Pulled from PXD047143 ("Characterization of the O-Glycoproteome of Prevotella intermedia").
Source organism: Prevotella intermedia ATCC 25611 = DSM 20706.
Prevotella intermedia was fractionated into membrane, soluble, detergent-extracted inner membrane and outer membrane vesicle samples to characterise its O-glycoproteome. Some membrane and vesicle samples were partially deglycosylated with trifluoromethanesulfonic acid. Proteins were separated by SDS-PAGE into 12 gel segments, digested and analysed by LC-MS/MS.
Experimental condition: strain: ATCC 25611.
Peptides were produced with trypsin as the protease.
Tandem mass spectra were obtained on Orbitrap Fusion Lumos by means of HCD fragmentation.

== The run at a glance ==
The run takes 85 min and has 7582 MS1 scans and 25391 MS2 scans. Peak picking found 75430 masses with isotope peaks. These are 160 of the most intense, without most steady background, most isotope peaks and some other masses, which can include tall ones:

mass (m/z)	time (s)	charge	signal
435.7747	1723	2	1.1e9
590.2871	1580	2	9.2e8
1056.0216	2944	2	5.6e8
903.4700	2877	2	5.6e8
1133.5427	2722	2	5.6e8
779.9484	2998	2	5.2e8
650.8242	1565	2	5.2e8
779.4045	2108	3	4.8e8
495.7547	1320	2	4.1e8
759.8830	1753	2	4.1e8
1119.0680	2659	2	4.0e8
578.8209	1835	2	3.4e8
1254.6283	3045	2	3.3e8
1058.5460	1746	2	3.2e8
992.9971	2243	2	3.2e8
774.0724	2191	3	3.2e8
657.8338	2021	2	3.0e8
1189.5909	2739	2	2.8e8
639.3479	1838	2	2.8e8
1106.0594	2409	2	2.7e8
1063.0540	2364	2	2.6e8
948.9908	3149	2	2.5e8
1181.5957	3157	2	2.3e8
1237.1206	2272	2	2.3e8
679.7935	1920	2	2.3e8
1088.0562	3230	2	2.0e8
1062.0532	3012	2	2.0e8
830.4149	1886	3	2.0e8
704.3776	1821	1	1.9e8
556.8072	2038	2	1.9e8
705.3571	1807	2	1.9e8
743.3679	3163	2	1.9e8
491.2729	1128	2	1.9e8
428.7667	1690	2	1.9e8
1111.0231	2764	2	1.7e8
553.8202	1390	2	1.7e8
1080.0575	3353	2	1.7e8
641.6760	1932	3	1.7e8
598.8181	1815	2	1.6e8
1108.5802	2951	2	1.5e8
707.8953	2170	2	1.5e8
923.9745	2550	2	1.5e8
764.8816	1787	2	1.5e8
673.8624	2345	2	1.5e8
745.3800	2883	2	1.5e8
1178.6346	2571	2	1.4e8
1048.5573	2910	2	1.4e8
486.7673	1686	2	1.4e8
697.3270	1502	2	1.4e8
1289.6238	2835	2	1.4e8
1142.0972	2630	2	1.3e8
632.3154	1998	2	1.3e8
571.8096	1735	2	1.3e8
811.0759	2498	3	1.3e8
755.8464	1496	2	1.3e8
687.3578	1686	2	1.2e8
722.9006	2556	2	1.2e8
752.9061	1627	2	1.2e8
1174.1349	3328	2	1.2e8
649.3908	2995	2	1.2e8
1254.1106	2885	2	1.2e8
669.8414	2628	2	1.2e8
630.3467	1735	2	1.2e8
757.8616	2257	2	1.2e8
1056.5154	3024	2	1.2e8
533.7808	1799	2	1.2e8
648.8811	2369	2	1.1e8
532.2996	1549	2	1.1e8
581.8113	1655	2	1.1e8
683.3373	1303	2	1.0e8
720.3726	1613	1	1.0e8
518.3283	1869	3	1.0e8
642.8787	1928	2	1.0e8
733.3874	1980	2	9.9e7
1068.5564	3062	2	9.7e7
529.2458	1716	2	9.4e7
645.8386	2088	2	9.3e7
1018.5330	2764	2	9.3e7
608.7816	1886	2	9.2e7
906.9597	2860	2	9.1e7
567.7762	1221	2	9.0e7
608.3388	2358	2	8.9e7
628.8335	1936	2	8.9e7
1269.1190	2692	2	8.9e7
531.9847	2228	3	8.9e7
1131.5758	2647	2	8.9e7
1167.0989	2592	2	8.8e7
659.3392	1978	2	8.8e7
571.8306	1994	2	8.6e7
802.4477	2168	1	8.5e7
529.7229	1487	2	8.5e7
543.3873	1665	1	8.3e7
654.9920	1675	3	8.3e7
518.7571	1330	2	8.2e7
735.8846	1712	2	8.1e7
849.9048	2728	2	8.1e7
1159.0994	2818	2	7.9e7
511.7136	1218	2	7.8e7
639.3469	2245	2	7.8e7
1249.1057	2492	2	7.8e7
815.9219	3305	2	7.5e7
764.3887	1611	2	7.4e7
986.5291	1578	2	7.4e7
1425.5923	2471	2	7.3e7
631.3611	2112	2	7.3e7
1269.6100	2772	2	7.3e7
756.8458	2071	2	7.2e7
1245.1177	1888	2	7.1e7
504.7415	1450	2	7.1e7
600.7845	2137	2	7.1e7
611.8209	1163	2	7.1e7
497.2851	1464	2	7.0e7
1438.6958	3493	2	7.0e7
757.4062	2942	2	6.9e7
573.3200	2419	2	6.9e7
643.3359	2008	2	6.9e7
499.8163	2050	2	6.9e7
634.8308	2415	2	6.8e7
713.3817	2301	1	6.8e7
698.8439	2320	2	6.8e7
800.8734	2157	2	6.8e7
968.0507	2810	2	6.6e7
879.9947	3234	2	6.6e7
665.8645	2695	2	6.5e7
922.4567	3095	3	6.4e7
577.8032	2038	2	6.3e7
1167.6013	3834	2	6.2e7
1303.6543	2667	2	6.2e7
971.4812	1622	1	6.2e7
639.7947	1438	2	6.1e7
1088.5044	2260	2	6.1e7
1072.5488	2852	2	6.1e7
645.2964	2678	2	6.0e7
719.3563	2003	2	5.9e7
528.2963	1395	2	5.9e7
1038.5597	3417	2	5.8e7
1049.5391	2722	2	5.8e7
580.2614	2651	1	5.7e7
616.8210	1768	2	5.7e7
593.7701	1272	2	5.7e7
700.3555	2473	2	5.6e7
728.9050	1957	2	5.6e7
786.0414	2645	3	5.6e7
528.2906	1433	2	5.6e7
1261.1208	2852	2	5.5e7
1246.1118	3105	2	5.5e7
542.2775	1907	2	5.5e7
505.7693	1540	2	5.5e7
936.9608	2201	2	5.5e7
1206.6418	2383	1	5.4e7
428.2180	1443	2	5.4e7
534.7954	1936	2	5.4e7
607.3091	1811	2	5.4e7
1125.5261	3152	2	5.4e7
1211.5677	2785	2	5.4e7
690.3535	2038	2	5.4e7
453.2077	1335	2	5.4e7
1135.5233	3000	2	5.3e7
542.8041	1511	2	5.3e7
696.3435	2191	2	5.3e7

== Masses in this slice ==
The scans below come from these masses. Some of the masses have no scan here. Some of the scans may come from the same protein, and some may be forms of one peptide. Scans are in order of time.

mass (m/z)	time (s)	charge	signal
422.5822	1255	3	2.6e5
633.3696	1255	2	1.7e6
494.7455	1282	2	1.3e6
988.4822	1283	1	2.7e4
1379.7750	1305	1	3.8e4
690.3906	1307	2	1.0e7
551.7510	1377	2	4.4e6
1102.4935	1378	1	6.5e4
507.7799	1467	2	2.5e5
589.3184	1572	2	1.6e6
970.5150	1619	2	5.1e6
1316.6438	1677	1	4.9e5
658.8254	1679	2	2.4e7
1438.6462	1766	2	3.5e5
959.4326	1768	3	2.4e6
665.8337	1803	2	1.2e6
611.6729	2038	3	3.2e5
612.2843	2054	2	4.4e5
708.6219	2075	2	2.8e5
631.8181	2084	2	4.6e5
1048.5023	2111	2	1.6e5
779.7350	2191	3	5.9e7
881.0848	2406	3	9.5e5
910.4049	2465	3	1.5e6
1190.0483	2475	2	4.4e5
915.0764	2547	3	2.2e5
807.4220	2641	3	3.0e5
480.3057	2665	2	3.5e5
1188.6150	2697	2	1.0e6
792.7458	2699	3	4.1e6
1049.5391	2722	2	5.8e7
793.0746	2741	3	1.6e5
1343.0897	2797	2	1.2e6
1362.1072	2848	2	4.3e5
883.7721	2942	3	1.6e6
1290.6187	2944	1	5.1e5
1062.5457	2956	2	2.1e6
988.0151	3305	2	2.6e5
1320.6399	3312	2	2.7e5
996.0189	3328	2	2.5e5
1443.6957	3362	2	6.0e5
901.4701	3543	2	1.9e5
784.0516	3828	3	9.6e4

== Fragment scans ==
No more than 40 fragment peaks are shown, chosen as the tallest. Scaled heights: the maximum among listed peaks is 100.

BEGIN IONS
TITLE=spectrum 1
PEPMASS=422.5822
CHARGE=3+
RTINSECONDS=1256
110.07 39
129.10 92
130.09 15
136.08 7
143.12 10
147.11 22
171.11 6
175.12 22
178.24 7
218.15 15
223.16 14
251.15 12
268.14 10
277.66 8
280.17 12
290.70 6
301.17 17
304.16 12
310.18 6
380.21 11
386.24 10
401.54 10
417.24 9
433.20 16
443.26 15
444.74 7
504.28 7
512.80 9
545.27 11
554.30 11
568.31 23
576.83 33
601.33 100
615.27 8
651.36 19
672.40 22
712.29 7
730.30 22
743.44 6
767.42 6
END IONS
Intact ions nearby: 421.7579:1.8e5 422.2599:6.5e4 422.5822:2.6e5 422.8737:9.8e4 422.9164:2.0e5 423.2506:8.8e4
Rank 1: IQRPLSQGPAAK
Confidence: high, 99%
Ions assigned: 147.11 y1, 218.15 y2, 386.24 y4, 443.26 y5, 512.80 y10^2+, 576.83 y11^2+, 129.10 y1-H2O, 130.09 y1-NH3, 504.28 y10-NH3^2+, 568.31 y11-NH3^2+

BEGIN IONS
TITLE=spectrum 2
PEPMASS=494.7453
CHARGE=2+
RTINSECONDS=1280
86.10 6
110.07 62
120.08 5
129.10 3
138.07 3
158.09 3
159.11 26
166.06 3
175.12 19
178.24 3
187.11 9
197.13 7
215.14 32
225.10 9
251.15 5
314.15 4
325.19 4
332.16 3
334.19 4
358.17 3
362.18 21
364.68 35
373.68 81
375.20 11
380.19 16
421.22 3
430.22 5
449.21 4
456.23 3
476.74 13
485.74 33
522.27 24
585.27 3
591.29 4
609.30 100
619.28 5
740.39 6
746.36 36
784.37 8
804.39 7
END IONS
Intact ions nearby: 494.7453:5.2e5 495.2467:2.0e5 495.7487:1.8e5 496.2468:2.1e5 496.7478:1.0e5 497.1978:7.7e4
Rank 1: EIHSFAER
Confidence: high, 99%
Ions assigned: 175.12 y1, 375.20 y3, 522.27 y4, 609.30 y5, 746.36 y6, 373.68 y6^2+, 430.22 y7^2+, 380.19 b3, 158.09 y1-NH3, 358.17 y3-NH3, 591.29 y5-H2O, 364.68 y6-H2O^2+, 421.22 y7-H2O^2+, 362.18 b3-H2O, 449.21 b4-H2O, 215.14 a2, 485.74 prec-H2O^2+, 225.10 int(HS), 251.15 int(IH), 86.10 imm L/I, 110.07 imm H, 120.08 imm F

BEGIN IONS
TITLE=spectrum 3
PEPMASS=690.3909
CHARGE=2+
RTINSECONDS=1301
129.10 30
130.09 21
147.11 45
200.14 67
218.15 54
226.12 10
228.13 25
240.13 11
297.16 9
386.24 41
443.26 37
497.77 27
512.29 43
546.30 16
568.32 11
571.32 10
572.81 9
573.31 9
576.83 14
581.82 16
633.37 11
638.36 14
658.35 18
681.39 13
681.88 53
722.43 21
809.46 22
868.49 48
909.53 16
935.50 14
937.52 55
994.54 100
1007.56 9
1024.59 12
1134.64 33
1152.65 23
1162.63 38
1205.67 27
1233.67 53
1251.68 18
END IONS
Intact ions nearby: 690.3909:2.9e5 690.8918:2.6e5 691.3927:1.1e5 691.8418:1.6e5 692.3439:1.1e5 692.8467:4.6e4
Against scan 1, the neutral mass is about 114.04 Da heavier. The peaks in common include that scan's y1, y2, y4, y5 and y11^2+.
Rank 1: NIQRPLSQGPAAK
Confidence: high, 99%
Ions assigned: 147.11 y1, 218.15 y2, 386.24 y4, 443.26 y5, 571.32 y6, 658.35 y7, 868.49 y9, 1024.59 y10, 1152.65 y11, 576.83 y11^2+, 633.37 y12^2+, 228.13 b2, 512.29 b4, 722.43 b6, 809.46 b7, 937.52 b8, 994.54 b9, 497.77 b9^2+, 546.30 b10^2+, 1162.63 b11, 581.82 b11^2+, 1233.67 b12, 129.10 y1-H2O, 130.09 y1-NH3, 1007.56 y10-NH3, 1134.64 y11-H2O, 568.32 y11-NH3^2+, 572.81 b11-H2O^2+, 573.31 b11-NH3^2+, 200.14 a2, 909.53 a8, 1205.67 a12, 681.39 prec-H2O^2+, 681.88 prec-NH3^2+, 226.12 int(GPA), 240.13 int(PAA), 297.16 int(GPAA)

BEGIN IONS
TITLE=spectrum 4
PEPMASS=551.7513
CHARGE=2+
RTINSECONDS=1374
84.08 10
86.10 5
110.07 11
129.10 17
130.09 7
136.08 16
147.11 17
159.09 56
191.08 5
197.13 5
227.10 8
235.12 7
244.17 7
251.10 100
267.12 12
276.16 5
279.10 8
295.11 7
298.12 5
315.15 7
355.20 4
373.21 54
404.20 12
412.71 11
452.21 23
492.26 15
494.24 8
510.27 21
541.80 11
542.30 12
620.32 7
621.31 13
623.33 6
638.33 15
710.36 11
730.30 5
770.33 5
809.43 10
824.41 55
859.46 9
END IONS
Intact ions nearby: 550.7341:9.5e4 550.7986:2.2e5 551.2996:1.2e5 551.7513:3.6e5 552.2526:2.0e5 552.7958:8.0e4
Rank 1: DYWQHPEK
Confidence: high, 99%
Ions assigned: 147.11 y1, 276.16 y2, 373.21 y3, 510.27 y4, 638.33 y5, 824.41 y6, 412.71 y6^2+, 494.24 y7^2+, 279.10 b2, 730.30 b5, 129.10 y1-H2O, 130.09 y1-NH3, 355.20 y3-H2O, 492.26 y4-H2O, 620.32 y5-H2O, 621.31 y5-NH3, 404.20 y6-NH3^2+, 251.10 a2, 227.10 int(PE), 235.12 int(HP), 315.15 int(WQ), 452.21 int(WQH), 84.08 imm K-NH3, 110.07 imm H, 136.08 imm Y, 159.09 imm W

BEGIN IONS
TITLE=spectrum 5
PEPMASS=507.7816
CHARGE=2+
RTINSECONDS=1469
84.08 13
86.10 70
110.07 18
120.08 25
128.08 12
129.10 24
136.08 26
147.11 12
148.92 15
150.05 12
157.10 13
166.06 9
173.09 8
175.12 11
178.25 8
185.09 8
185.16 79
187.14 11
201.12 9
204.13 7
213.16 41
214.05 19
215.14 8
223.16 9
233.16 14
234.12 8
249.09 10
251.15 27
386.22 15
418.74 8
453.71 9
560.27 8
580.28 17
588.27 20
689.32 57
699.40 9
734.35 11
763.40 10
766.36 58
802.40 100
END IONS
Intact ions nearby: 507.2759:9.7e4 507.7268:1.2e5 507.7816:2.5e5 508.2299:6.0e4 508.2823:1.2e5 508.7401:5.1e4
Rank 1: VILTSDNPR
Confidence: high, 99%
Ions assigned: 175.12 y1, 386.22 y3, 588.27 y5, 689.32 y6, 802.40 y7, 213.16 b2, 185.16 a2, 187.14 int(LT-CO), 215.14 int(LT), 86.10 imm L/I

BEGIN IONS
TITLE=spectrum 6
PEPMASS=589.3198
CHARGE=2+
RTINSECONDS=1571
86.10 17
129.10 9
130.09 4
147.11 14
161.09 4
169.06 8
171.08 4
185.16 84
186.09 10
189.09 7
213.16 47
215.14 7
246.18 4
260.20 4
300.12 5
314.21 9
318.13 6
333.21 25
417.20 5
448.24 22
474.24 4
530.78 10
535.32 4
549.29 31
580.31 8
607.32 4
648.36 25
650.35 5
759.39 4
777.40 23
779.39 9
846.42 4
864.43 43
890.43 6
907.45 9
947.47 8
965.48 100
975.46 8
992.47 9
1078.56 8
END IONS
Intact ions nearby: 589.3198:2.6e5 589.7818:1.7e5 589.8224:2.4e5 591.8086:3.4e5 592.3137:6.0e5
Rank 1: VITGMRRC[Carbamidomethyl]GK
Confidence: fairly high, 90%
Ions assigned: 147.11 y1, 864.43 y7, 965.48 y8, 1078.56 y9, 213.16 b2, 314.21 b3, 129.10 y1-H2O, 130.09 y1-NH3, 947.47 y8-H2O, 474.24 y8-H2O^2+, 530.78 y9-H2O^2+, 185.16 a2, 580.31 prec-H2O^2+, 215.14 int(IT), 86.10 imm L/I
Probably co-isolated: GQSQEDFQLK/2 at m/z 590.29, with 186.09 b2, 260.20 y2, 535.32 y4, 650.35 y5, 779.39 y6, 907.45 y7

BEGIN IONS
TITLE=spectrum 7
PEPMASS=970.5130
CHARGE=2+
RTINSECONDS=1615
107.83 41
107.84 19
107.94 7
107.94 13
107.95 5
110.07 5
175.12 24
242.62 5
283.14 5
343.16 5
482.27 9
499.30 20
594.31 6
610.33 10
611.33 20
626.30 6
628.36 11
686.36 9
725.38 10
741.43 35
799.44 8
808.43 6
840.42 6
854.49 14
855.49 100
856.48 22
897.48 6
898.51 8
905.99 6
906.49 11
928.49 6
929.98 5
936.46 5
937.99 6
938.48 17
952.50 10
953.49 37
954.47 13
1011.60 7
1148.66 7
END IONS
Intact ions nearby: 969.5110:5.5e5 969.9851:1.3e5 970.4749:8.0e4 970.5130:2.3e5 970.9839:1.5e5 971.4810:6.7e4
Rank 1: unidentified

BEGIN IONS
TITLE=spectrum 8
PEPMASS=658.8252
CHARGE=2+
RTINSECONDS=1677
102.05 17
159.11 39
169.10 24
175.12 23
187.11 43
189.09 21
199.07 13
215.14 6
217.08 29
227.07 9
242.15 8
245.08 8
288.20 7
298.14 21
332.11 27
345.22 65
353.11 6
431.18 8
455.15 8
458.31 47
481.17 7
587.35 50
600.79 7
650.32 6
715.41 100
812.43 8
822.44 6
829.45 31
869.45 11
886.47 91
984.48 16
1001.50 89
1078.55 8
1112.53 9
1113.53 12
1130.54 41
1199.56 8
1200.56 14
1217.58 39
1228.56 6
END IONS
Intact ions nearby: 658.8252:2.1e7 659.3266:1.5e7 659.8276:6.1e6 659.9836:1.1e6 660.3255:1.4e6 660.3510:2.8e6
Rank 1: VSEDGNGAEIGLR
Confidence: high, 99%
Ions assigned: 175.12 y1, 288.20 y2, 345.22 y3, 458.31 y4, 587.35 y5, 715.41 y7, 829.45 y8, 886.47 y9, 1001.50 y10, 1130.54 y11, 1217.58 y12, 187.11 b2, 431.18 b4, 812.43 y8-NH3, 869.45 y9-NH3, 984.48 y10-NH3, 1112.53 y11-H2O, 1199.56 y12-H2O, 1200.56 y12-NH3, 169.10 b2-H2O, 298.14 b3-H2O, 159.11 a2, 189.09 int(SE-CO), 199.07 int(SE-H2O), 217.08 int(SE), 227.07 int(ED-H2O), 245.08 int(ED), 332.11 int(SED), 102.05 imm E, 1113.53 y11-H2O M+1

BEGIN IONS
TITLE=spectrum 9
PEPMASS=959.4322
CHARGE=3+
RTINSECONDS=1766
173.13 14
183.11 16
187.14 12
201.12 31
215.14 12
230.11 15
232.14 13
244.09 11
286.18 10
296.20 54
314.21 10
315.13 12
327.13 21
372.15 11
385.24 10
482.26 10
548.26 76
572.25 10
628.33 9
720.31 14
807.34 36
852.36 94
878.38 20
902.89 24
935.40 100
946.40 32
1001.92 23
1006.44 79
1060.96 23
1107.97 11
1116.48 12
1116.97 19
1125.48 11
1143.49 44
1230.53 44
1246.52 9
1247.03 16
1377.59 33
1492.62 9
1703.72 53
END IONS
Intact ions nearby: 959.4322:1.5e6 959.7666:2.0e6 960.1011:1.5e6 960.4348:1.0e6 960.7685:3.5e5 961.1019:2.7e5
Rank 1: VTIANEQMQSAPNN[Deamidated]FSHAGASGDC[Carbamidomethyl]GVGR
Confidence: fairly high, 85%
Lower-ranked matches: VTIANEQMQSAPN[Deamidated]NFSHAGASGDC[Carbamidomethyl]GVGR [very low, 10%]
Ions assigned (first sequence): 232.14 y2, 548.26 y5, 720.31 y7, 807.34 y8, 878.38 y9, 935.40 y10, 1006.44 y11, 1143.49 y12, 572.25 y12^2+, 1230.53 y13, 1377.59 y14, 1492.62 y15, 1703.72 y17, 852.36 y17^2+, 1060.96 y21^2+, 1246.52 y24^2+, 201.12 b2, 314.21 b3, 385.24 b4, 628.33 b6, 1125.48 y12-H2O, 183.11 b2-H2O, 296.20 b3-H2O, 482.26 b5-NH3, 173.13 a2, 187.14 int(TI-CO), 215.14 int(TI), 244.09 int(NE), 286.18 int(TIA), 315.13 int(ANE), 327.13 int(PNN[Deamidated]), 372.15 int(NEQ), 1247.03 y24^2+ M+1

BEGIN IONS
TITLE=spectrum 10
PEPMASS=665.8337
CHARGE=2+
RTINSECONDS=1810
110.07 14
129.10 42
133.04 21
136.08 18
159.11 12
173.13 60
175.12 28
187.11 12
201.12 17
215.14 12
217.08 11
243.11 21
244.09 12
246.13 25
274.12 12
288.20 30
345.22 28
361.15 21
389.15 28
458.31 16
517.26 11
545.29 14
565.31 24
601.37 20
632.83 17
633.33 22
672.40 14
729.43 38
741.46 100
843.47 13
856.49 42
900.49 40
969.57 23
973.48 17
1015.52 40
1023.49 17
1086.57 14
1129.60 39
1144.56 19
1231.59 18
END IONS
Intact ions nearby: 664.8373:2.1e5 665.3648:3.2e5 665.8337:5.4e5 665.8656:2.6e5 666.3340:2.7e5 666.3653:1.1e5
Relative to scan 8, this peptide measures about 14.02 Da heavier. Recurring here: scan 8's b2, y1, y2, y3 and y4. Shifted by that mass: that scan's y5 to 601.37, y7 to 729.43, y8 to 843.47, y9 to 900.49, y10 to 1015.52.
Rank 1: VSEDGNGAE[Methyl]IGLR
Confidence: fairly high, 90%
Ions assigned: 175.12 y1, 288.20 y2, 345.22 y3, 458.31 y4, 601.37 y5, 672.40 y6, 729.43 y7, 843.47 y8, 900.49 y9, 1015.52 y10, 1144.56 y11, 1231.59 y12, 187.11 b2, 159.11 a2, 243.11 int(NGA)

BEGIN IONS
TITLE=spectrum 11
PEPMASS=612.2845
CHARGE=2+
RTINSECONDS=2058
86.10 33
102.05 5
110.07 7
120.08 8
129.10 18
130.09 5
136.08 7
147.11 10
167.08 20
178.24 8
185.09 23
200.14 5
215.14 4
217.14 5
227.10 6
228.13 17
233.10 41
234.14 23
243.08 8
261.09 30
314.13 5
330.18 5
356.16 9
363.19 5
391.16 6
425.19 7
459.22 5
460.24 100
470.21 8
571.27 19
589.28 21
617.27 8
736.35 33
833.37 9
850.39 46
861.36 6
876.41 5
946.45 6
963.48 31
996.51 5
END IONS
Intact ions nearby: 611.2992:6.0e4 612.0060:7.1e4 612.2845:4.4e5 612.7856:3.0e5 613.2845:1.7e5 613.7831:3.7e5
Rank 1: EMLNFEPESK
Confidence: high, 99%
Ions assigned: 147.11 y1, 234.14 y2, 363.19 y3, 460.24 y4, 589.28 y5, 736.35 y6, 850.39 y7, 963.48 y8, 261.09 b2, 129.10 y1-H2O, 130.09 y1-NH3, 571.27 y5-H2O, 833.37 y7-NH3, 946.45 y8-NH3, 243.08 b2-H2O, 356.16 b3-H2O, 470.21 b4-H2O, 617.27 b5-H2O, 102.05 a1, 233.10 a2, 200.14 int(LN-CO), 227.10 int(EP), 228.13 int(LN), 314.13 int(PES), 391.16 int(NFE), 86.10 imm L/I, 120.08 imm F

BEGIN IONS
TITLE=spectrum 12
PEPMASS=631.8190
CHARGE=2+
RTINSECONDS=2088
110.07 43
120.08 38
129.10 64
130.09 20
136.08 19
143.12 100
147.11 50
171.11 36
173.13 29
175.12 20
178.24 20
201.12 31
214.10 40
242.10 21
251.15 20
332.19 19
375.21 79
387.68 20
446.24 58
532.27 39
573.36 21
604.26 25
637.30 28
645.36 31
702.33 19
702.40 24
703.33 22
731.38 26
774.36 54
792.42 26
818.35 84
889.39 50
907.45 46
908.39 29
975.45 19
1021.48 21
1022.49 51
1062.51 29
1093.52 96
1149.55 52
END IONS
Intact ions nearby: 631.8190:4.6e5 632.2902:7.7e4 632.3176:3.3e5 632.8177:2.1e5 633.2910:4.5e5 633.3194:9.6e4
Rank 1: ISDNMEIEIAK
Confidence: high, 99%
Ions assigned: 147.11 y1, 573.36 y5, 702.40 y6, 1062.51 y9, 1149.55 y10, 201.12 b2, 129.10 y1-H2O, 130.09 y1-NH3, 173.13 a2

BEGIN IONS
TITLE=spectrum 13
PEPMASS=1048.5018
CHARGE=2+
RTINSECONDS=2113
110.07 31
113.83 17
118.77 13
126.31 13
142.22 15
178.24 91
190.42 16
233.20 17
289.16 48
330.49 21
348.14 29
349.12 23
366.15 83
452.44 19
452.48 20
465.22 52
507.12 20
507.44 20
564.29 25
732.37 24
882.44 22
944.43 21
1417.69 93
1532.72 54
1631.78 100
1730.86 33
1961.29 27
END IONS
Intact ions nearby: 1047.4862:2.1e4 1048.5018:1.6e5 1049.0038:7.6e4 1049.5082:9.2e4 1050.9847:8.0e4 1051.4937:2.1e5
Rank 1: NNHVVDGADELTVTLNDNR
Confidence: fairly high, 90%
Ions assigned: 289.16 y2, 732.37 y6, 1417.69 y13, 1532.72 y14, 1631.78 y15, 1730.86 y16, 366.15 b3, 465.22 b4, 564.29 b5, 348.14 b3-H2O, 349.12 b3-NH3, 110.07 imm H

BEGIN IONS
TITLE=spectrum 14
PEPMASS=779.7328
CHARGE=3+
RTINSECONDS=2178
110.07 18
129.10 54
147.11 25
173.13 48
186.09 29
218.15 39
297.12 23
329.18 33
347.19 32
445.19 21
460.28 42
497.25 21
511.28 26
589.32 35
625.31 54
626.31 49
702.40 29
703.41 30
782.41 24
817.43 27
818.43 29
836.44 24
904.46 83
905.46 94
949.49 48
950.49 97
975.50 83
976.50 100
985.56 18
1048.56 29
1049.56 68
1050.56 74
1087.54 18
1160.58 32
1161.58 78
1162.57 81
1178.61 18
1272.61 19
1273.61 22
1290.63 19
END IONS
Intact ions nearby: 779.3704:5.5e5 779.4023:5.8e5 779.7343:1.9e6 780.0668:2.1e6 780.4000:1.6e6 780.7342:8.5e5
Rank 1: none found
Some peaks fit a peptide that may have been co-isolated: VM[Oxidation]IHQPLGGVQGQASDIEIEAK/3 at m/z 779.40, with 147.11 y1, 218.15 y2, 347.19 y3, 460.28 y4, 497.25 b4, 589.32 y5, 625.31 b5, 702.40 y6, 817.43 y7, 904.46 y8, 949.49 b9, 975.50 y9, 1048.56 b10, 1160.58 y11

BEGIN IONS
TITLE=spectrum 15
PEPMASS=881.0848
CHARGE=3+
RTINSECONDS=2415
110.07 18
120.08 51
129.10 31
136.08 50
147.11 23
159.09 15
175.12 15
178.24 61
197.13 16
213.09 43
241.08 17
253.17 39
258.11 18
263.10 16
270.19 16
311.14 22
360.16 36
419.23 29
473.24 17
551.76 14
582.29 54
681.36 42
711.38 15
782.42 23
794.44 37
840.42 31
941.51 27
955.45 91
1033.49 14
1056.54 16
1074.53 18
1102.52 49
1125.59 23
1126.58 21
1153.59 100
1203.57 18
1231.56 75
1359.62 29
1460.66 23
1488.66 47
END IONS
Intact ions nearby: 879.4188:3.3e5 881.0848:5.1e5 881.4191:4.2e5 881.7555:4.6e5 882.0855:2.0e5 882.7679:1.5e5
Rank 1: IRPQSEEDFEQEPDFIVYNASK
Confidence: high, 99%
Ions assigned: 147.11 y1, 419.23 y4, 582.29 y5, 681.36 y6, 794.44 y7, 941.51 y8, 1056.54 y9, 1153.59 y10, 270.19 b2, 711.38 b6, 840.42 b7, 955.45 b8, 1102.52 b9, 551.76 b9^2+, 1231.56 b10, 1359.62 b11, 1488.66 b12, 129.10 y1-H2O, 253.17 b2-NH3, 175.12 b3-H2O^2+, 1203.57 a10, 1460.66 a12, 213.09 int(PD), 258.11 int(EQ), 263.10 int(DF), 360.16 int(PDF), 473.24 int(PDFI), 120.08 imm F, 136.08 imm Y

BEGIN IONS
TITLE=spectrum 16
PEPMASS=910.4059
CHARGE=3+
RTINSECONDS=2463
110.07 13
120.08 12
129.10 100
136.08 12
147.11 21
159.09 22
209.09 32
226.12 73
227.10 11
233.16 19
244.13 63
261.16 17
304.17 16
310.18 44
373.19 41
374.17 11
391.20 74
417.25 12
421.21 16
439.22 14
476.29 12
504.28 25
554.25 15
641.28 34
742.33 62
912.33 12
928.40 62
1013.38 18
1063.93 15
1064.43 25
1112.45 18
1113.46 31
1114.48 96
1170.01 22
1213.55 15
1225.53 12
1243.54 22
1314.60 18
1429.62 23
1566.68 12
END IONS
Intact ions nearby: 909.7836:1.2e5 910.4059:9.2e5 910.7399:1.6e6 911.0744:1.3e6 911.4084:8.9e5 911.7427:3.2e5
Rank 1: DKFIVDDENSHDTVWWTSDEYK
Confidence: high, 99%
Ions assigned: 147.11 y1, 310.18 y2, 439.22 y3, 554.25 y4, 641.28 y5, 742.33 y6, 928.40 y7, 1114.48 y8, 1213.55 y9, 1314.60 y10, 1429.62 y11, 1566.68 y12, 1063.93 y17^2+, 1113.46 y18^2+, 1170.01 y19^2+, 1243.54 y20^2+, 244.13 b2, 391.20 b3, 504.28 b4, 129.10 y1-H2O, 421.21 y3-H2O, 226.12 b2-H2O, 227.10 b2-NH3, 373.19 b3-H2O, 374.17 b3-NH3, 476.29 a4, 233.16 int(FI-CO), 261.16 int(FI), 110.07 imm H, 120.08 imm F, 136.08 imm Y, 159.09 imm W, 1064.43 y17^2+ M+1

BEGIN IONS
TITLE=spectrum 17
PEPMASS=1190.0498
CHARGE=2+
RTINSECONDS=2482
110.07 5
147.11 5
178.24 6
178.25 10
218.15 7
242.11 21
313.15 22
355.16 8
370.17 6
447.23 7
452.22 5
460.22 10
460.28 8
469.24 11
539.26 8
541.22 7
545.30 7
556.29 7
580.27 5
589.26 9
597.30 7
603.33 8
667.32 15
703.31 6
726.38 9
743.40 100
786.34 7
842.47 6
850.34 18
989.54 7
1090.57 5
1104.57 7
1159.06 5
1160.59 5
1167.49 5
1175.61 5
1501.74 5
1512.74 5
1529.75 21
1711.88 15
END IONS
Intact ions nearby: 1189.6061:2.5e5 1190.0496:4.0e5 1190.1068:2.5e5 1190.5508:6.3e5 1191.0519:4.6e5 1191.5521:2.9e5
Rank 1: [Delta:H(2)C(2)]-SGAAFENM[Oxidation]PQEADFVPTGNVQK
Confidence: fairly high, 90%
Ions assigned: 147.11 y1, 545.30 y5, 743.40 y7, 842.47 y8, 989.54 y9, 1104.57 y10, 1175.61 y11, 1529.75 y14, 242.11 b3, 313.15 b4, 460.22 b5, 589.26 b6, 703.31 b7, 850.34 b8, 726.38 y7-NH3, 1512.74 y14-NH3, 786.34 b8-CH4SO, 355.16 int(PQE), 370.17 int(PTGN), 469.24 int(PTGNV), 541.22 int(PQEAD), 597.30 int(PTGNVQ)

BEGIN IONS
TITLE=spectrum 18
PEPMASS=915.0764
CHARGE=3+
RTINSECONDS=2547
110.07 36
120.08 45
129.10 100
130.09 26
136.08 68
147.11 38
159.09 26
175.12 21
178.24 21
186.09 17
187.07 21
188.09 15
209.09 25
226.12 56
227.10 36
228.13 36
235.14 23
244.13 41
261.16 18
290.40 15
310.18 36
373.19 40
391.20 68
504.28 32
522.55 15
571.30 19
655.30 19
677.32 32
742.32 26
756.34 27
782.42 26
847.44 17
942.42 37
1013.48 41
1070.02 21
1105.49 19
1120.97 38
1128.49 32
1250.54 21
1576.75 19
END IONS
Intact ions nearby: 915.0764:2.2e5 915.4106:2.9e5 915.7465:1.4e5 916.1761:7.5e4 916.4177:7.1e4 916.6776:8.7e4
Rank 1: none found

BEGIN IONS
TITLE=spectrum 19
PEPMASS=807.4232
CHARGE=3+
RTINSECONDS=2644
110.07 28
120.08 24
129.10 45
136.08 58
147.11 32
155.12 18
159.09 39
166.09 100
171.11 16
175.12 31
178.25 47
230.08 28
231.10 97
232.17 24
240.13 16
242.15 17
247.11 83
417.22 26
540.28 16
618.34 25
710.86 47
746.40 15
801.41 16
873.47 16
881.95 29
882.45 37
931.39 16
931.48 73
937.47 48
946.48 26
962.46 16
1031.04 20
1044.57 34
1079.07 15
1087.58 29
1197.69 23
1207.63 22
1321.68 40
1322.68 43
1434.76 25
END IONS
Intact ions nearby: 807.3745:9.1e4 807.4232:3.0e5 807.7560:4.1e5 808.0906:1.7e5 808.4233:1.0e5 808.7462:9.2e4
Rank 1: VM[Oxidation]LGIQGGDVLNYINAQKE[Methyl]E[Methyl]GK
Confidence: fairly high, 85%
Lower-ranked matches: something else [very low, 15%]
Ions assigned: 147.11 y1, 618.34 y5, 746.40 y6, 931.48 y8, 1044.57 y9, 1207.63 y10, 1321.68 y11, 1434.76 y12, 881.95 y16^2+, 1031.04 y19^2+, 1087.58 y20^2+, 247.11 b2, 417.22 b4, 129.10 y1-H2O, 937.47 y17-NH3^2+, 1079.07 y20-NH3^2+, 171.11 int(LG), 242.15 int(IQ), 136.08 imm Y, 882.45 y16^2+ M+1, 1322.68 y11 M+1

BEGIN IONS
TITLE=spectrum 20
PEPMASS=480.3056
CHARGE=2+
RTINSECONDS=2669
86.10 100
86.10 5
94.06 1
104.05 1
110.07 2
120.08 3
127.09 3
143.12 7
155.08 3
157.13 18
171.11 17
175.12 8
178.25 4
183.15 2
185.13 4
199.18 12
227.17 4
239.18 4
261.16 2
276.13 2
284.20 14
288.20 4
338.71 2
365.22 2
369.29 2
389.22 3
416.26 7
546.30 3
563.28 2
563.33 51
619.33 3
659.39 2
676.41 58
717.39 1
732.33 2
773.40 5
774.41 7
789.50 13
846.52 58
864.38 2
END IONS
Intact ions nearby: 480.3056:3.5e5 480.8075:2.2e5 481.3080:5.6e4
Rank 1: IGIIFQIR
Confidence: high, 99%
Ions assigned: 175.12 y1, 288.20 y2, 416.26 y3, 563.33 y4, 676.41 y5, 338.71 y5^2+, 789.50 y6, 846.52 y7, 171.11 b2, 284.20 b3, 546.30 y4-NH3, 659.39 y5-NH3, 143.12 a2, 199.18 int(II-CO), 227.17 int(II), 261.16 int(IF), 276.13 int(FQ), 389.22 int(IFQ), 86.10 imm L/I, 120.08 imm F

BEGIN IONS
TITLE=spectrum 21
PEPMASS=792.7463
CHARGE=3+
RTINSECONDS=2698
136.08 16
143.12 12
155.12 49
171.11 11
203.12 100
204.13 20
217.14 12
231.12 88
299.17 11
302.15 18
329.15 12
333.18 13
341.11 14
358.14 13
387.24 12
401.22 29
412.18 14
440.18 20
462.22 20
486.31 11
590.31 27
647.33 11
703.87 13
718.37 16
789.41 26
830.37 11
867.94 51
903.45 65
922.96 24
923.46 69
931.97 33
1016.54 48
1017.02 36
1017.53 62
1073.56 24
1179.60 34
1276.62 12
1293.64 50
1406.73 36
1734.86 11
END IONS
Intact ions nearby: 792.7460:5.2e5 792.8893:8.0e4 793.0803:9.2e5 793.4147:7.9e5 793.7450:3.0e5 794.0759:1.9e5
Rank 1: VMLGIQGGDVLNYINAQKEEGK
Confidence: high, 99%
Ions assigned: 204.13 y2, 333.18 y3, 462.22 y4, 590.31 y5, 718.37 y6, 789.41 y7, 903.45 y8, 1016.54 y9, 1179.60 y10, 1293.64 y11, 647.33 y11^2+, 1406.73 y12, 703.87 y12^2+, 1734.86 y16, 867.94 y16^2+, 931.97 y17^2+, 1017.02 y19^2+, 1073.56 y20^2+, 231.12 b2, 401.22 b4, 1276.62 y11-NH3, 922.96 y17-H2O^2+, 923.46 y17-NH3^2+, 203.12 a2, 143.12 int(LG-CO), 171.11 int(LG), 299.17 int(GIQ), 302.15 int(MLG), 329.15 int(GGDV), 358.14 int(QGGD), 136.08 imm Y, 1017.53 y19^2+ M+1

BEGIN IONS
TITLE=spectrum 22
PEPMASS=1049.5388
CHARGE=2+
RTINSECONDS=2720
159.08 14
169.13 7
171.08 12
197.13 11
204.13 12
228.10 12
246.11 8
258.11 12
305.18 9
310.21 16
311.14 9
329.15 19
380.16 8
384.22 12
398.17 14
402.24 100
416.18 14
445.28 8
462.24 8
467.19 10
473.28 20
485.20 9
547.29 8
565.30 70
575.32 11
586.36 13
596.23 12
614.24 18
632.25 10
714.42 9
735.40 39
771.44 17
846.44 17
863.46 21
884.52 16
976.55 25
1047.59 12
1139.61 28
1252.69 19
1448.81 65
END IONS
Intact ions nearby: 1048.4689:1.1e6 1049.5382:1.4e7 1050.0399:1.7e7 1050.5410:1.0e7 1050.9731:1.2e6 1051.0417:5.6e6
Rank 1: SASTSSEPVLYIQGIYPTGK
Confidence: high, 99%
Ions assigned: 204.13 y2, 305.18 y3, 402.24 y4, 565.30 y5, 735.40 y7, 863.46 y8, 976.55 y9, 1139.61 y10, 1252.69 y11, 1448.81 y13, 159.08 b2, 246.11 b3, 384.22 y4-H2O, 547.29 y5-H2O, 846.44 y8-NH3, 228.10 b3-H2O, 329.15 b4-H2O, 416.18 b5-H2O, 632.25 b7-H2O, 169.13 int(PV-CO), 197.13 int(PV), 310.21 int(PVL), 462.24 int(YIQG), 473.28 int(PVLY), 586.36 int(PVLYI), 714.42 int(PVLYIQ)

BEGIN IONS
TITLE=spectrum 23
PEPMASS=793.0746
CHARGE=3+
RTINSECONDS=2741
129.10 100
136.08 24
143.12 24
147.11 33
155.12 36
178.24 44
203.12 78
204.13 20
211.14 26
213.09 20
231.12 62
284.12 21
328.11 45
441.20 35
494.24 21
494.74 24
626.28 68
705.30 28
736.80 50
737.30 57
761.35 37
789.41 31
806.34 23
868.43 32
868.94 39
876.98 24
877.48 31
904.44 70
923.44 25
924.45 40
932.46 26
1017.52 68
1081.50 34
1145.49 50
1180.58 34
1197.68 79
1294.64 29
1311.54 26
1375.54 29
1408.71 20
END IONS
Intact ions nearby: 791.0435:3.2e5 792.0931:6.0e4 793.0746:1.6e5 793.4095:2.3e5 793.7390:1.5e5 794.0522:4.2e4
Compared with scan 21, the neutral mass is about 0.98 Da heavier. The peaks in common include that scan's b2, y2 and y7. Shifted by that mass, divided by the ion's charge: scan 21's y8 to 904.44, y9 to 1017.52, y10 to 1180.58, y11 to 1294.64, y16^2+ to 868.43.
Rank 1: VMLGIQGGDVLNYIN[Deamidated]AQKEEGK
Confidence: fairly high, 90%
Ions assigned: 147.11 y1, 204.13 y2, 789.41 y7, 904.44 y8, 1017.52 y9, 1180.58 y10, 1294.64 y11, 868.43 y16^2+, 932.46 y17^2+, 231.12 b2, 129.10 y1-H2O, 923.44 y17-H2O^2+, 203.12 a2, 136.08 imm Y, 868.94 y16^2+ M+1

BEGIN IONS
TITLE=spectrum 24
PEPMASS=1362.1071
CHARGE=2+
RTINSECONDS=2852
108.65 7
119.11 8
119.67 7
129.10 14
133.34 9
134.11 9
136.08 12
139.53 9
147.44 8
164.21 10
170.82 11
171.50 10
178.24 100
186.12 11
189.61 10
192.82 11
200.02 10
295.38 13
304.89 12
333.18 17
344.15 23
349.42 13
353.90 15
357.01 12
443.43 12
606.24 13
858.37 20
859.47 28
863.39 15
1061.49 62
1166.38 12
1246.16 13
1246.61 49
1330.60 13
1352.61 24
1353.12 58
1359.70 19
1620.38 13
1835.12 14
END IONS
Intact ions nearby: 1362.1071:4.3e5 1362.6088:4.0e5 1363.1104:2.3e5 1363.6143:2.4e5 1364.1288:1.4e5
Rank 1: DDIFDYYDSTEIGKPTGNDMLEGK
Confidence: fairly high, 90%
Ions assigned: 333.18 y3, 863.39 y8, 1061.49 y10, 1246.61 y12, 1359.70 y13, 344.15 b3, 606.24 b5, 129.10 y1-H2O, 186.12 y2-H2O, 136.08 imm Y

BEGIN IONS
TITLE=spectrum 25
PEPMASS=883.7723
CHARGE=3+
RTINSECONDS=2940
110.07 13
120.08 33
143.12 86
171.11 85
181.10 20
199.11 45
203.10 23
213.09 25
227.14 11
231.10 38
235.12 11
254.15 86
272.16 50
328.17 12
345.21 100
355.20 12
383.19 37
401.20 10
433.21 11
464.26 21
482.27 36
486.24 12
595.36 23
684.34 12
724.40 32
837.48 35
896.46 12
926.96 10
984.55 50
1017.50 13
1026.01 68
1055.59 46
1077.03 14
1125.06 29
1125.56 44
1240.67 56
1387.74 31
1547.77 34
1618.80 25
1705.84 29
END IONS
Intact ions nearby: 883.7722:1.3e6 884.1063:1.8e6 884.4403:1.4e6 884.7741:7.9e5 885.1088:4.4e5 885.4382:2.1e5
Rank 1: GITEPTPTFSAC[Carbamidomethyl]FGQAFLELHPTK
Confidence: high, 99%
Ions assigned: 345.21 y3, 482.27 y4, 595.36 y5, 724.40 y6, 837.48 y7, 984.55 y8, 1055.59 y9, 1240.67 y11, 1387.74 y12, 1547.77 y13, 1618.80 y14, 1705.84 y15, 926.96 y16^2+, 1026.01 y18^2+, 1125.06 y20^2+, 171.11 b2, 272.16 b3, 401.20 b4, 464.26 y4-H2O, 1017.50 y18-NH3^2+, 254.15 b3-H2O, 383.19 b4-H2O, 143.12 a2, 181.10 int(PT-H2O), 199.11 int(PT), 203.10 int(TE-CO), 213.09 int(TE-H2O), 231.10 int(TE), 235.12 int(HP), 433.21 int(PTFS), 110.07 imm H, 120.08 imm F, 1125.56 y20^2+ M+1

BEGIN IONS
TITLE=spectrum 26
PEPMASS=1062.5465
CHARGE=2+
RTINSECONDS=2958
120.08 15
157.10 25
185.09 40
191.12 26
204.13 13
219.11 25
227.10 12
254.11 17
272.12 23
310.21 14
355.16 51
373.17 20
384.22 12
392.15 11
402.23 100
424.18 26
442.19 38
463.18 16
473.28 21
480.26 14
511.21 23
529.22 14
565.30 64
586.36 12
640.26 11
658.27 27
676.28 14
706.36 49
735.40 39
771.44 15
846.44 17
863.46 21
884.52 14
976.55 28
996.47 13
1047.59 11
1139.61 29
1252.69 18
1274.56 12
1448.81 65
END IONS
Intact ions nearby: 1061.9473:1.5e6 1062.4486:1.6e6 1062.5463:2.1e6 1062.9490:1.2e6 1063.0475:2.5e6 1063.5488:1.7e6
Relative to scan 22, this peptide measures about 26.02 Da heavier. The peaks in common include that scan's y4, y5, y7, y8, y9, y10, y11 and y13. Moved by the same mass: scan 22's b2 to 185.09, b3 to 272.12.
Rank 1: [Delta:H(2)C(2)]-SASTSSEPVLYIQGIYPTGK
Confidence: fairly high, 90%
Ions assigned: 204.13 y2, 402.23 y4, 565.30 y5, 735.40 y7, 863.46 y8, 976.55 y9, 1139.61 y10, 1252.69 y11, 1448.81 y13, 185.09 b2, 272.12 b3, 373.17 b4, 676.28 b7, 384.22 y4-H2O, 846.44 y8-NH3, 254.11 b3-H2O, 355.16 b4-H2O, 442.19 b5-H2O, 529.22 b6-H2O, 658.27 b7-H2O, 157.10 a2, 227.10 int(EP), 310.21 int(PVL), 473.28 int(PVLY), 586.36 int(PVLYI)

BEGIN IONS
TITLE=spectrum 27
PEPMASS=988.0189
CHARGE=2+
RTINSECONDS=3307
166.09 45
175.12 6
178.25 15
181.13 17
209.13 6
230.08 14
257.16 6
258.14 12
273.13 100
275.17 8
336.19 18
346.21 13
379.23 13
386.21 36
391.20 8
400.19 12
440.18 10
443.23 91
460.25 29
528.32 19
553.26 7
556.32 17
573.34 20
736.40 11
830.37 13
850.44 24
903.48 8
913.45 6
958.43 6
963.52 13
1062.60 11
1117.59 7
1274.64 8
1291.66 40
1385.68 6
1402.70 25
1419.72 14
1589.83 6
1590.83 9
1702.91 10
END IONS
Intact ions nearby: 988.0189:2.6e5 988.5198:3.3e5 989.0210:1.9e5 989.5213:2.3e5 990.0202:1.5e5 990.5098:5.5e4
Rank 1: [Acetyl]-VMLGIQGGDVLNYINAQK
Confidence: fairly high, 85%
Lower-ranked matches: something else [very low, 15%]
Ions assigned: 275.17 y2, 346.21 y3, 460.25 y4, 573.34 y5, 736.40 y6, 850.44 y7, 963.52 y8, 1062.60 y9, 1291.66 y12, 1419.72 y13, 1589.83 y15, 1702.91 y16, 273.13 b2, 386.21 b3, 443.23 b4, 556.32 b5, 913.45 b9, 1402.70 b13, 257.16 y2-H2O, 258.14 y2-NH3, 1274.64 y12-NH3, 1385.68 b13-NH3, 528.32 a5, 391.20 int(LNY), 1590.83 y15 M+1

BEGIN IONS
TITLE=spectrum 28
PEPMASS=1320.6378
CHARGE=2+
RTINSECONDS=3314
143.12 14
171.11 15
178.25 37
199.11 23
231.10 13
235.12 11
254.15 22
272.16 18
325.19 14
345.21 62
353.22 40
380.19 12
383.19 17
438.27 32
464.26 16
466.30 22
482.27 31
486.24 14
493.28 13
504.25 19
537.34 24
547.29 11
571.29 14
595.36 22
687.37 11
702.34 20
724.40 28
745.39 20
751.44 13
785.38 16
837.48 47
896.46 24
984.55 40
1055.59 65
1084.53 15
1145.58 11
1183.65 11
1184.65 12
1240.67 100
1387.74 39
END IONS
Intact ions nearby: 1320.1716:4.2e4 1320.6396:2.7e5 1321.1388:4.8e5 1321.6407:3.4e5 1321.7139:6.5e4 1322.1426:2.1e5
Compared with scan 25, this peptide measures about 9.03 Da lighter. Recurring here: scan 25's y4, y5, y6, y7, y8, y9, y11 and y12.
Rank 1: GITEPTPTFSAC[Trioxidation]FGQAFLELHPTK
Confidence: fairly high, 85%
Lower-ranked matches: something else [very low, 15%]
Ions assigned: 345.21 y3, 482.27 y4, 595.36 y5, 724.40 y6, 837.48 y7, 984.55 y8, 1055.59 y9, 1183.65 y10, 1240.67 y11, 1387.74 y12, 171.11 b2, 272.16 b3, 464.26 y4-H2O, 254.15 b3-H2O, 383.19 b4-H2O, 1084.53 b11-H2O, 143.12 a2, 199.11 int(PT), 231.10 int(TE), 235.12 int(HP), 380.19 int(ELH), 493.28 int(LELH), 504.25 int(PTFSA), 1184.65 y10 M+1

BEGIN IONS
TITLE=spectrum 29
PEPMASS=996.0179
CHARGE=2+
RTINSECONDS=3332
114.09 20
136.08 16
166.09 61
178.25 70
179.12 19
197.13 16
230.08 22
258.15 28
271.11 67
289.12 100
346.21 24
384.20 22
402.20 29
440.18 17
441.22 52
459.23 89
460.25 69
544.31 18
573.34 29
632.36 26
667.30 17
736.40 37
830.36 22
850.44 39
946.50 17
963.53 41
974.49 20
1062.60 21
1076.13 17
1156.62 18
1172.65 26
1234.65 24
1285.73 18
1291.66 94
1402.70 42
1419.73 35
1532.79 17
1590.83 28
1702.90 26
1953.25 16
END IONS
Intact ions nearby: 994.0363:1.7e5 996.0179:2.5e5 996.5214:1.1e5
Against scan 27, this peptide measures about 16.00 Da heavier. Shared peaks include scan 27's y5, y6, y7, y8, y9, y12, y13 and y16. Moved by the same mass: scan 27's b2 to 289.12, b3 to 402.20, b4 to 459.23.
Rank 1: [Acetyl]-VM[Oxidation]LGIQGGDVLNYINAQK
Confidence: medium, 75%
Lower-ranked matches: something else [very low, 25%]
Ions assigned: 346.21 y3, 460.25 y4, 573.34 y5, 736.40 y6, 850.44 y7, 963.53 y8, 1062.60 y9, 1234.65 y11, 1291.66 y12, 1419.73 y13, 1532.79 y14, 1702.90 y16, 289.12 b2, 402.20 b3, 459.23 b4, 258.15 y2-NH3, 946.50 y8-NH3, 1402.70 y13-NH3, 271.11 b2-H2O, 384.20 b3-H2O, 441.22 b4-H2O, 114.09 a1, 136.08 imm Y

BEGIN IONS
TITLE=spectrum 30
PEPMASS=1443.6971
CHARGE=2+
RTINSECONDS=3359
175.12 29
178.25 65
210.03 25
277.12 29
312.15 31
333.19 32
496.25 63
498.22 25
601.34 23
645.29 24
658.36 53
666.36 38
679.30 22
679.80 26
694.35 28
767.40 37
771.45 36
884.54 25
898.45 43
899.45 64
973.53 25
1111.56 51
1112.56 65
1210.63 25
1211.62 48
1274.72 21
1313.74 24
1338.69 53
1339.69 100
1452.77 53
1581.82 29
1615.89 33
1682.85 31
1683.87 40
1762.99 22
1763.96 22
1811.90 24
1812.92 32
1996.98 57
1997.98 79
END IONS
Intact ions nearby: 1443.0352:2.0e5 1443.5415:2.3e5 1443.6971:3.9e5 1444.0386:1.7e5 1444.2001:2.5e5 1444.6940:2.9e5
Rank 1: ESLEGFEVGQETELGAVNVMTGIYTGR
Confidence: fairly high, 90%
Ions assigned: 175.12 y1, 333.19 y3, 496.25 y4, 666.36 y6, 767.40 y7, 898.45 y8, 1111.56 y10, 1210.63 y11, 1338.69 y13, 1112.56 y21^2+, 312.15 b3-H2O, 498.22 b5-H2O, 645.29 b6-H2O

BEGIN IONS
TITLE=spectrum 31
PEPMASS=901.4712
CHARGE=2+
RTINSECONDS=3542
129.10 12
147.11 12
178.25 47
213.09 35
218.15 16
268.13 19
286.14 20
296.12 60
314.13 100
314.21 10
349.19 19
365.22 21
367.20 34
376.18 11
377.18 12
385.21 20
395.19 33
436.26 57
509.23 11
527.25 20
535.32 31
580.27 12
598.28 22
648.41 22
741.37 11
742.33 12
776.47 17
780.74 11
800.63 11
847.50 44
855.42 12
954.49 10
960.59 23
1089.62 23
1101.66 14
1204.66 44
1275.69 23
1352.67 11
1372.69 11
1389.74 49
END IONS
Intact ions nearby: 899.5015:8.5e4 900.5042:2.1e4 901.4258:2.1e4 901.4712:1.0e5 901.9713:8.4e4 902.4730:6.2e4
Rank 1: [Delta:H(2)C(2)]-EGTVNADEIAQLVAFAK
Confidence: fairly high, 85%
Lower-ranked matches: something else [very low, 15%]
Ions assigned: 147.11 y1, 218.15 y2, 365.22 y3, 436.26 y4, 535.32 y5, 648.41 y6, 776.47 y7, 847.50 y8, 960.59 y9, 1089.62 y10, 1204.66 y11, 1275.69 y12, 1389.74 y13, 213.09 b2, 314.13 b3, 527.25 b5, 598.28 b6, 129.10 y1-H2O, 296.12 b3-H2O, 395.19 b4-H2O, 509.23 b5-H2O, 580.27 b6-H2O, 286.14 a3

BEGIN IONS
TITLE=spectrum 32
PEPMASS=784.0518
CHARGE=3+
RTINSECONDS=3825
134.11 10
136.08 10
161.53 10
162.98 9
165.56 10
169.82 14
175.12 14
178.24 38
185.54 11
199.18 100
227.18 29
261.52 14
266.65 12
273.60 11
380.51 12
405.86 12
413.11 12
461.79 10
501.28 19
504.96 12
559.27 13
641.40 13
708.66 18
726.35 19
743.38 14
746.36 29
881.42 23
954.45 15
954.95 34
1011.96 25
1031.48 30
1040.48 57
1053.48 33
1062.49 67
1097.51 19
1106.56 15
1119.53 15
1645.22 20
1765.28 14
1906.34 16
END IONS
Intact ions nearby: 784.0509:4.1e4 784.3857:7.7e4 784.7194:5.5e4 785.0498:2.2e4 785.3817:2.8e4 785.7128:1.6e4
Rank 1: IITDFFEQIVYSLNQPTGAR and a calcium ion in place of two protons (+37.947 Da), position not fixed by the fragments
Confidence: low, 40%
Lower-ranked matches: something else [low, 60%]
Ions assigned: 175.12 y1, 501.28 y5, 743.38 y7, 1106.56 y10, 954.45 y16^2+, 1011.96 y17^2+, 1062.49 y18^2+, 708.66 y18^3+, 746.36 y19^3+, 227.18 b2, 726.35 y7-NH3, 1053.48 y18-H2O^2+, 199.18 a2, 136.08 imm Y

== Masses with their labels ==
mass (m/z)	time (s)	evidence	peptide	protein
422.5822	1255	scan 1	IQRPLSQGPAAK	pckA
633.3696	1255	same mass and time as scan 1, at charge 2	IQRPLSQGPAAK	pckA
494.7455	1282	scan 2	EIHSFAER	Na+/Pi-cotransporter (A0A0S3UJX0)
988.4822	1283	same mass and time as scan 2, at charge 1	EIHSFAER	Na+/Pi-cotransporter (A0A0S3UJX0)
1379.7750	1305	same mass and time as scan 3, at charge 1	NIQRPLSQGPAAK	pckA
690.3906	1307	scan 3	NIQRPLSQGPAAK	pckA
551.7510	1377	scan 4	DYWQHPEK	nrdD
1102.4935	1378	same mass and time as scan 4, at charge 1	DYWQHPEK	nrdD
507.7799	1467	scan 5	VILTSDNPR	murE
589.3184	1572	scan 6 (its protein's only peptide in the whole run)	VITGMRRC[Carbamidomethyl]GK	AAA family ATPase (A0A2D3LIL8) (rests on one peptide)
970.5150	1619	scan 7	unlabelled	-
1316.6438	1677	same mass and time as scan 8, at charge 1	VSEDGNGAEIGLR	Deoxyribonuclease HsdR (A0A1P8JM34)
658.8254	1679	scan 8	VSEDGNGAEIGLR	Deoxyribonuclease HsdR (A0A1P8JM34)
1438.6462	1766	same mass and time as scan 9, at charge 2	VTIANEQMQSAPNN[Deamidated]FSHAGASGDC[Carbamidomethyl]GVGR (site uncertain)	Fimbrillin family protein (A0A0S3UHL0)
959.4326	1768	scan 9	VTIANEQMQSAPNN[Deamidated]FSHAGASGDC[Carbamidomethyl]GVGR (site uncertain)	Fimbrillin family protein (A0A0S3UHL0)
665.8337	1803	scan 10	VSEDGNGAE[Methyl]IGLR	Deoxyribonuclease HsdR (A0A1P8JM34)
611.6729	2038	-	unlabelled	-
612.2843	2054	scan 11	EMLNFEPESK	DUF58 domain-containing protein (A0A2A6EFJ0)
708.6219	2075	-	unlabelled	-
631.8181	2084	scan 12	ISDNMEIEIAK	Na+/Pi-cotransporter (A0A0S3UJX0)
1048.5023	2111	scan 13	NNHVVDGADELTVTLNDNR	Deoxyribonuclease HsdR (A0A1P8JM34)
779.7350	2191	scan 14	unlabelled	-
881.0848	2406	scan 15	IRPQSEEDFEQEPDFIVYNASK	pckA
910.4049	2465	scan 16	DKFIVDDENSHDTVWWTSDEYK	pckA
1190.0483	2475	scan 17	[Delta:H(2)C(2)]-SGAAFENM[Oxidation]PQEADFVPTGNVQK	Lipoprotein (A0A3R8G458)
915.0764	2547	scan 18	unlabelled	-
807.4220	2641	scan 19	VM[Oxidation]LGIQGGDVLNYINAQKE[Methyl]E[Methyl]GK	Deoxyribonuclease HsdR (A0A1P8JM34)
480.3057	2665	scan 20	IGIIFQIR	Polyprenyl synthetase family protein (A0A3R8G708)
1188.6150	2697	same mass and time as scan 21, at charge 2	VMLGIQGGDVLNYINAQKEEGK	Deoxyribonuclease HsdR (A0A1P8JM34)
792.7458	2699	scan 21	VMLGIQGGDVLNYINAQKEEGK	Deoxyribonuclease HsdR (A0A1P8JM34)
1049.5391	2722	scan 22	SASTSSEPVLYIQGIYPTGK	Deoxyribonuclease HsdR (A0A1P8JM34)
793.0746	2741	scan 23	VMLGIQGGDVLNYIN[Deamidated]AQKEEGK	Deoxyribonuclease HsdR (A0A1P8JM34)
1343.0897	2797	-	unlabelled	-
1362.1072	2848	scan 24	DDIFDYYDSTEIGKPTGNDMLEGK	Polyprenyl synthetase family protein (A0A3R8G708)
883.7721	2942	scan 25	GITEPTPTFSAC[Carbamidomethyl]FGQAFLELHPTK	pckA
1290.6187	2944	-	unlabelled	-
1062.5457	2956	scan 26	[Delta:H(2)C(2)]-SASTSSEPVLYIQGIYPTGK	Deoxyribonuclease HsdR (A0A1P8JM34)
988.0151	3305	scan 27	[Acetyl]-VMLGIQGGDVLNYINAQK	Deoxyribonuclease HsdR (A0A1P8JM34)
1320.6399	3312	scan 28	GITEPTPTFSAC[Trioxidation]FGQAFLELHPTK	pckA
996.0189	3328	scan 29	[Acetyl]-VM[Oxidation]LGIQGGDVLNYINAQK (uncertain)	Deoxyribonuclease HsdR (A0A1P8JM34), if the peptide is right
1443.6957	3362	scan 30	ESLEGFEVGQETELGAVNVMTGIYTGR	pckA
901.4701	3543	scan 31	[Delta:H(2)C(2)]-EGTVNADEIAQLVAFAK	Polyprenyl synthetase family protein (A0A3R8G708)
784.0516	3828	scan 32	IITDFFEQIVYSLNQPTGAR plus a calcium ion in place of two protons (+37.947 Da), site not determined (only a guess)	nrdD, if the peptide is right

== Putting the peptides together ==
- Scans 1, 3, 15, 16, 25, 28 and 30: 6 peptides of Phosphoenolpyruvate carboxykinase (ATP) (pckA, A0A2D3L7E1). These scans cover residues 36-62, 66-87, 149-170, 340-352 and 394-417 of its 537 residues.
- Scans 2 and 12: 2 peptides of Na+/Pi-cotransporter (CTM53_05810, A0A0S3UJX0). These scans cover residues 366-373 and 406-416 of its 569 residues.
- Scans 8, 10, 13, 19, 21, 22, 23, 26 and 27: 5 peptides of Deoxyribonuclease HsdR (CTM59_03805, A0A1P8JM34). These scans cover residues 119-137, 278-299, 314-326 and 455-474 of its 484 residues. Scan 29 may belong here too.
- Scans 20, 24 and 31: 3 peptides of Polyprenyl synthetase family protein (D2S45_05615, A0A3R8G708). These scans cover residues 204-235 and 261-277 of its 325 residues.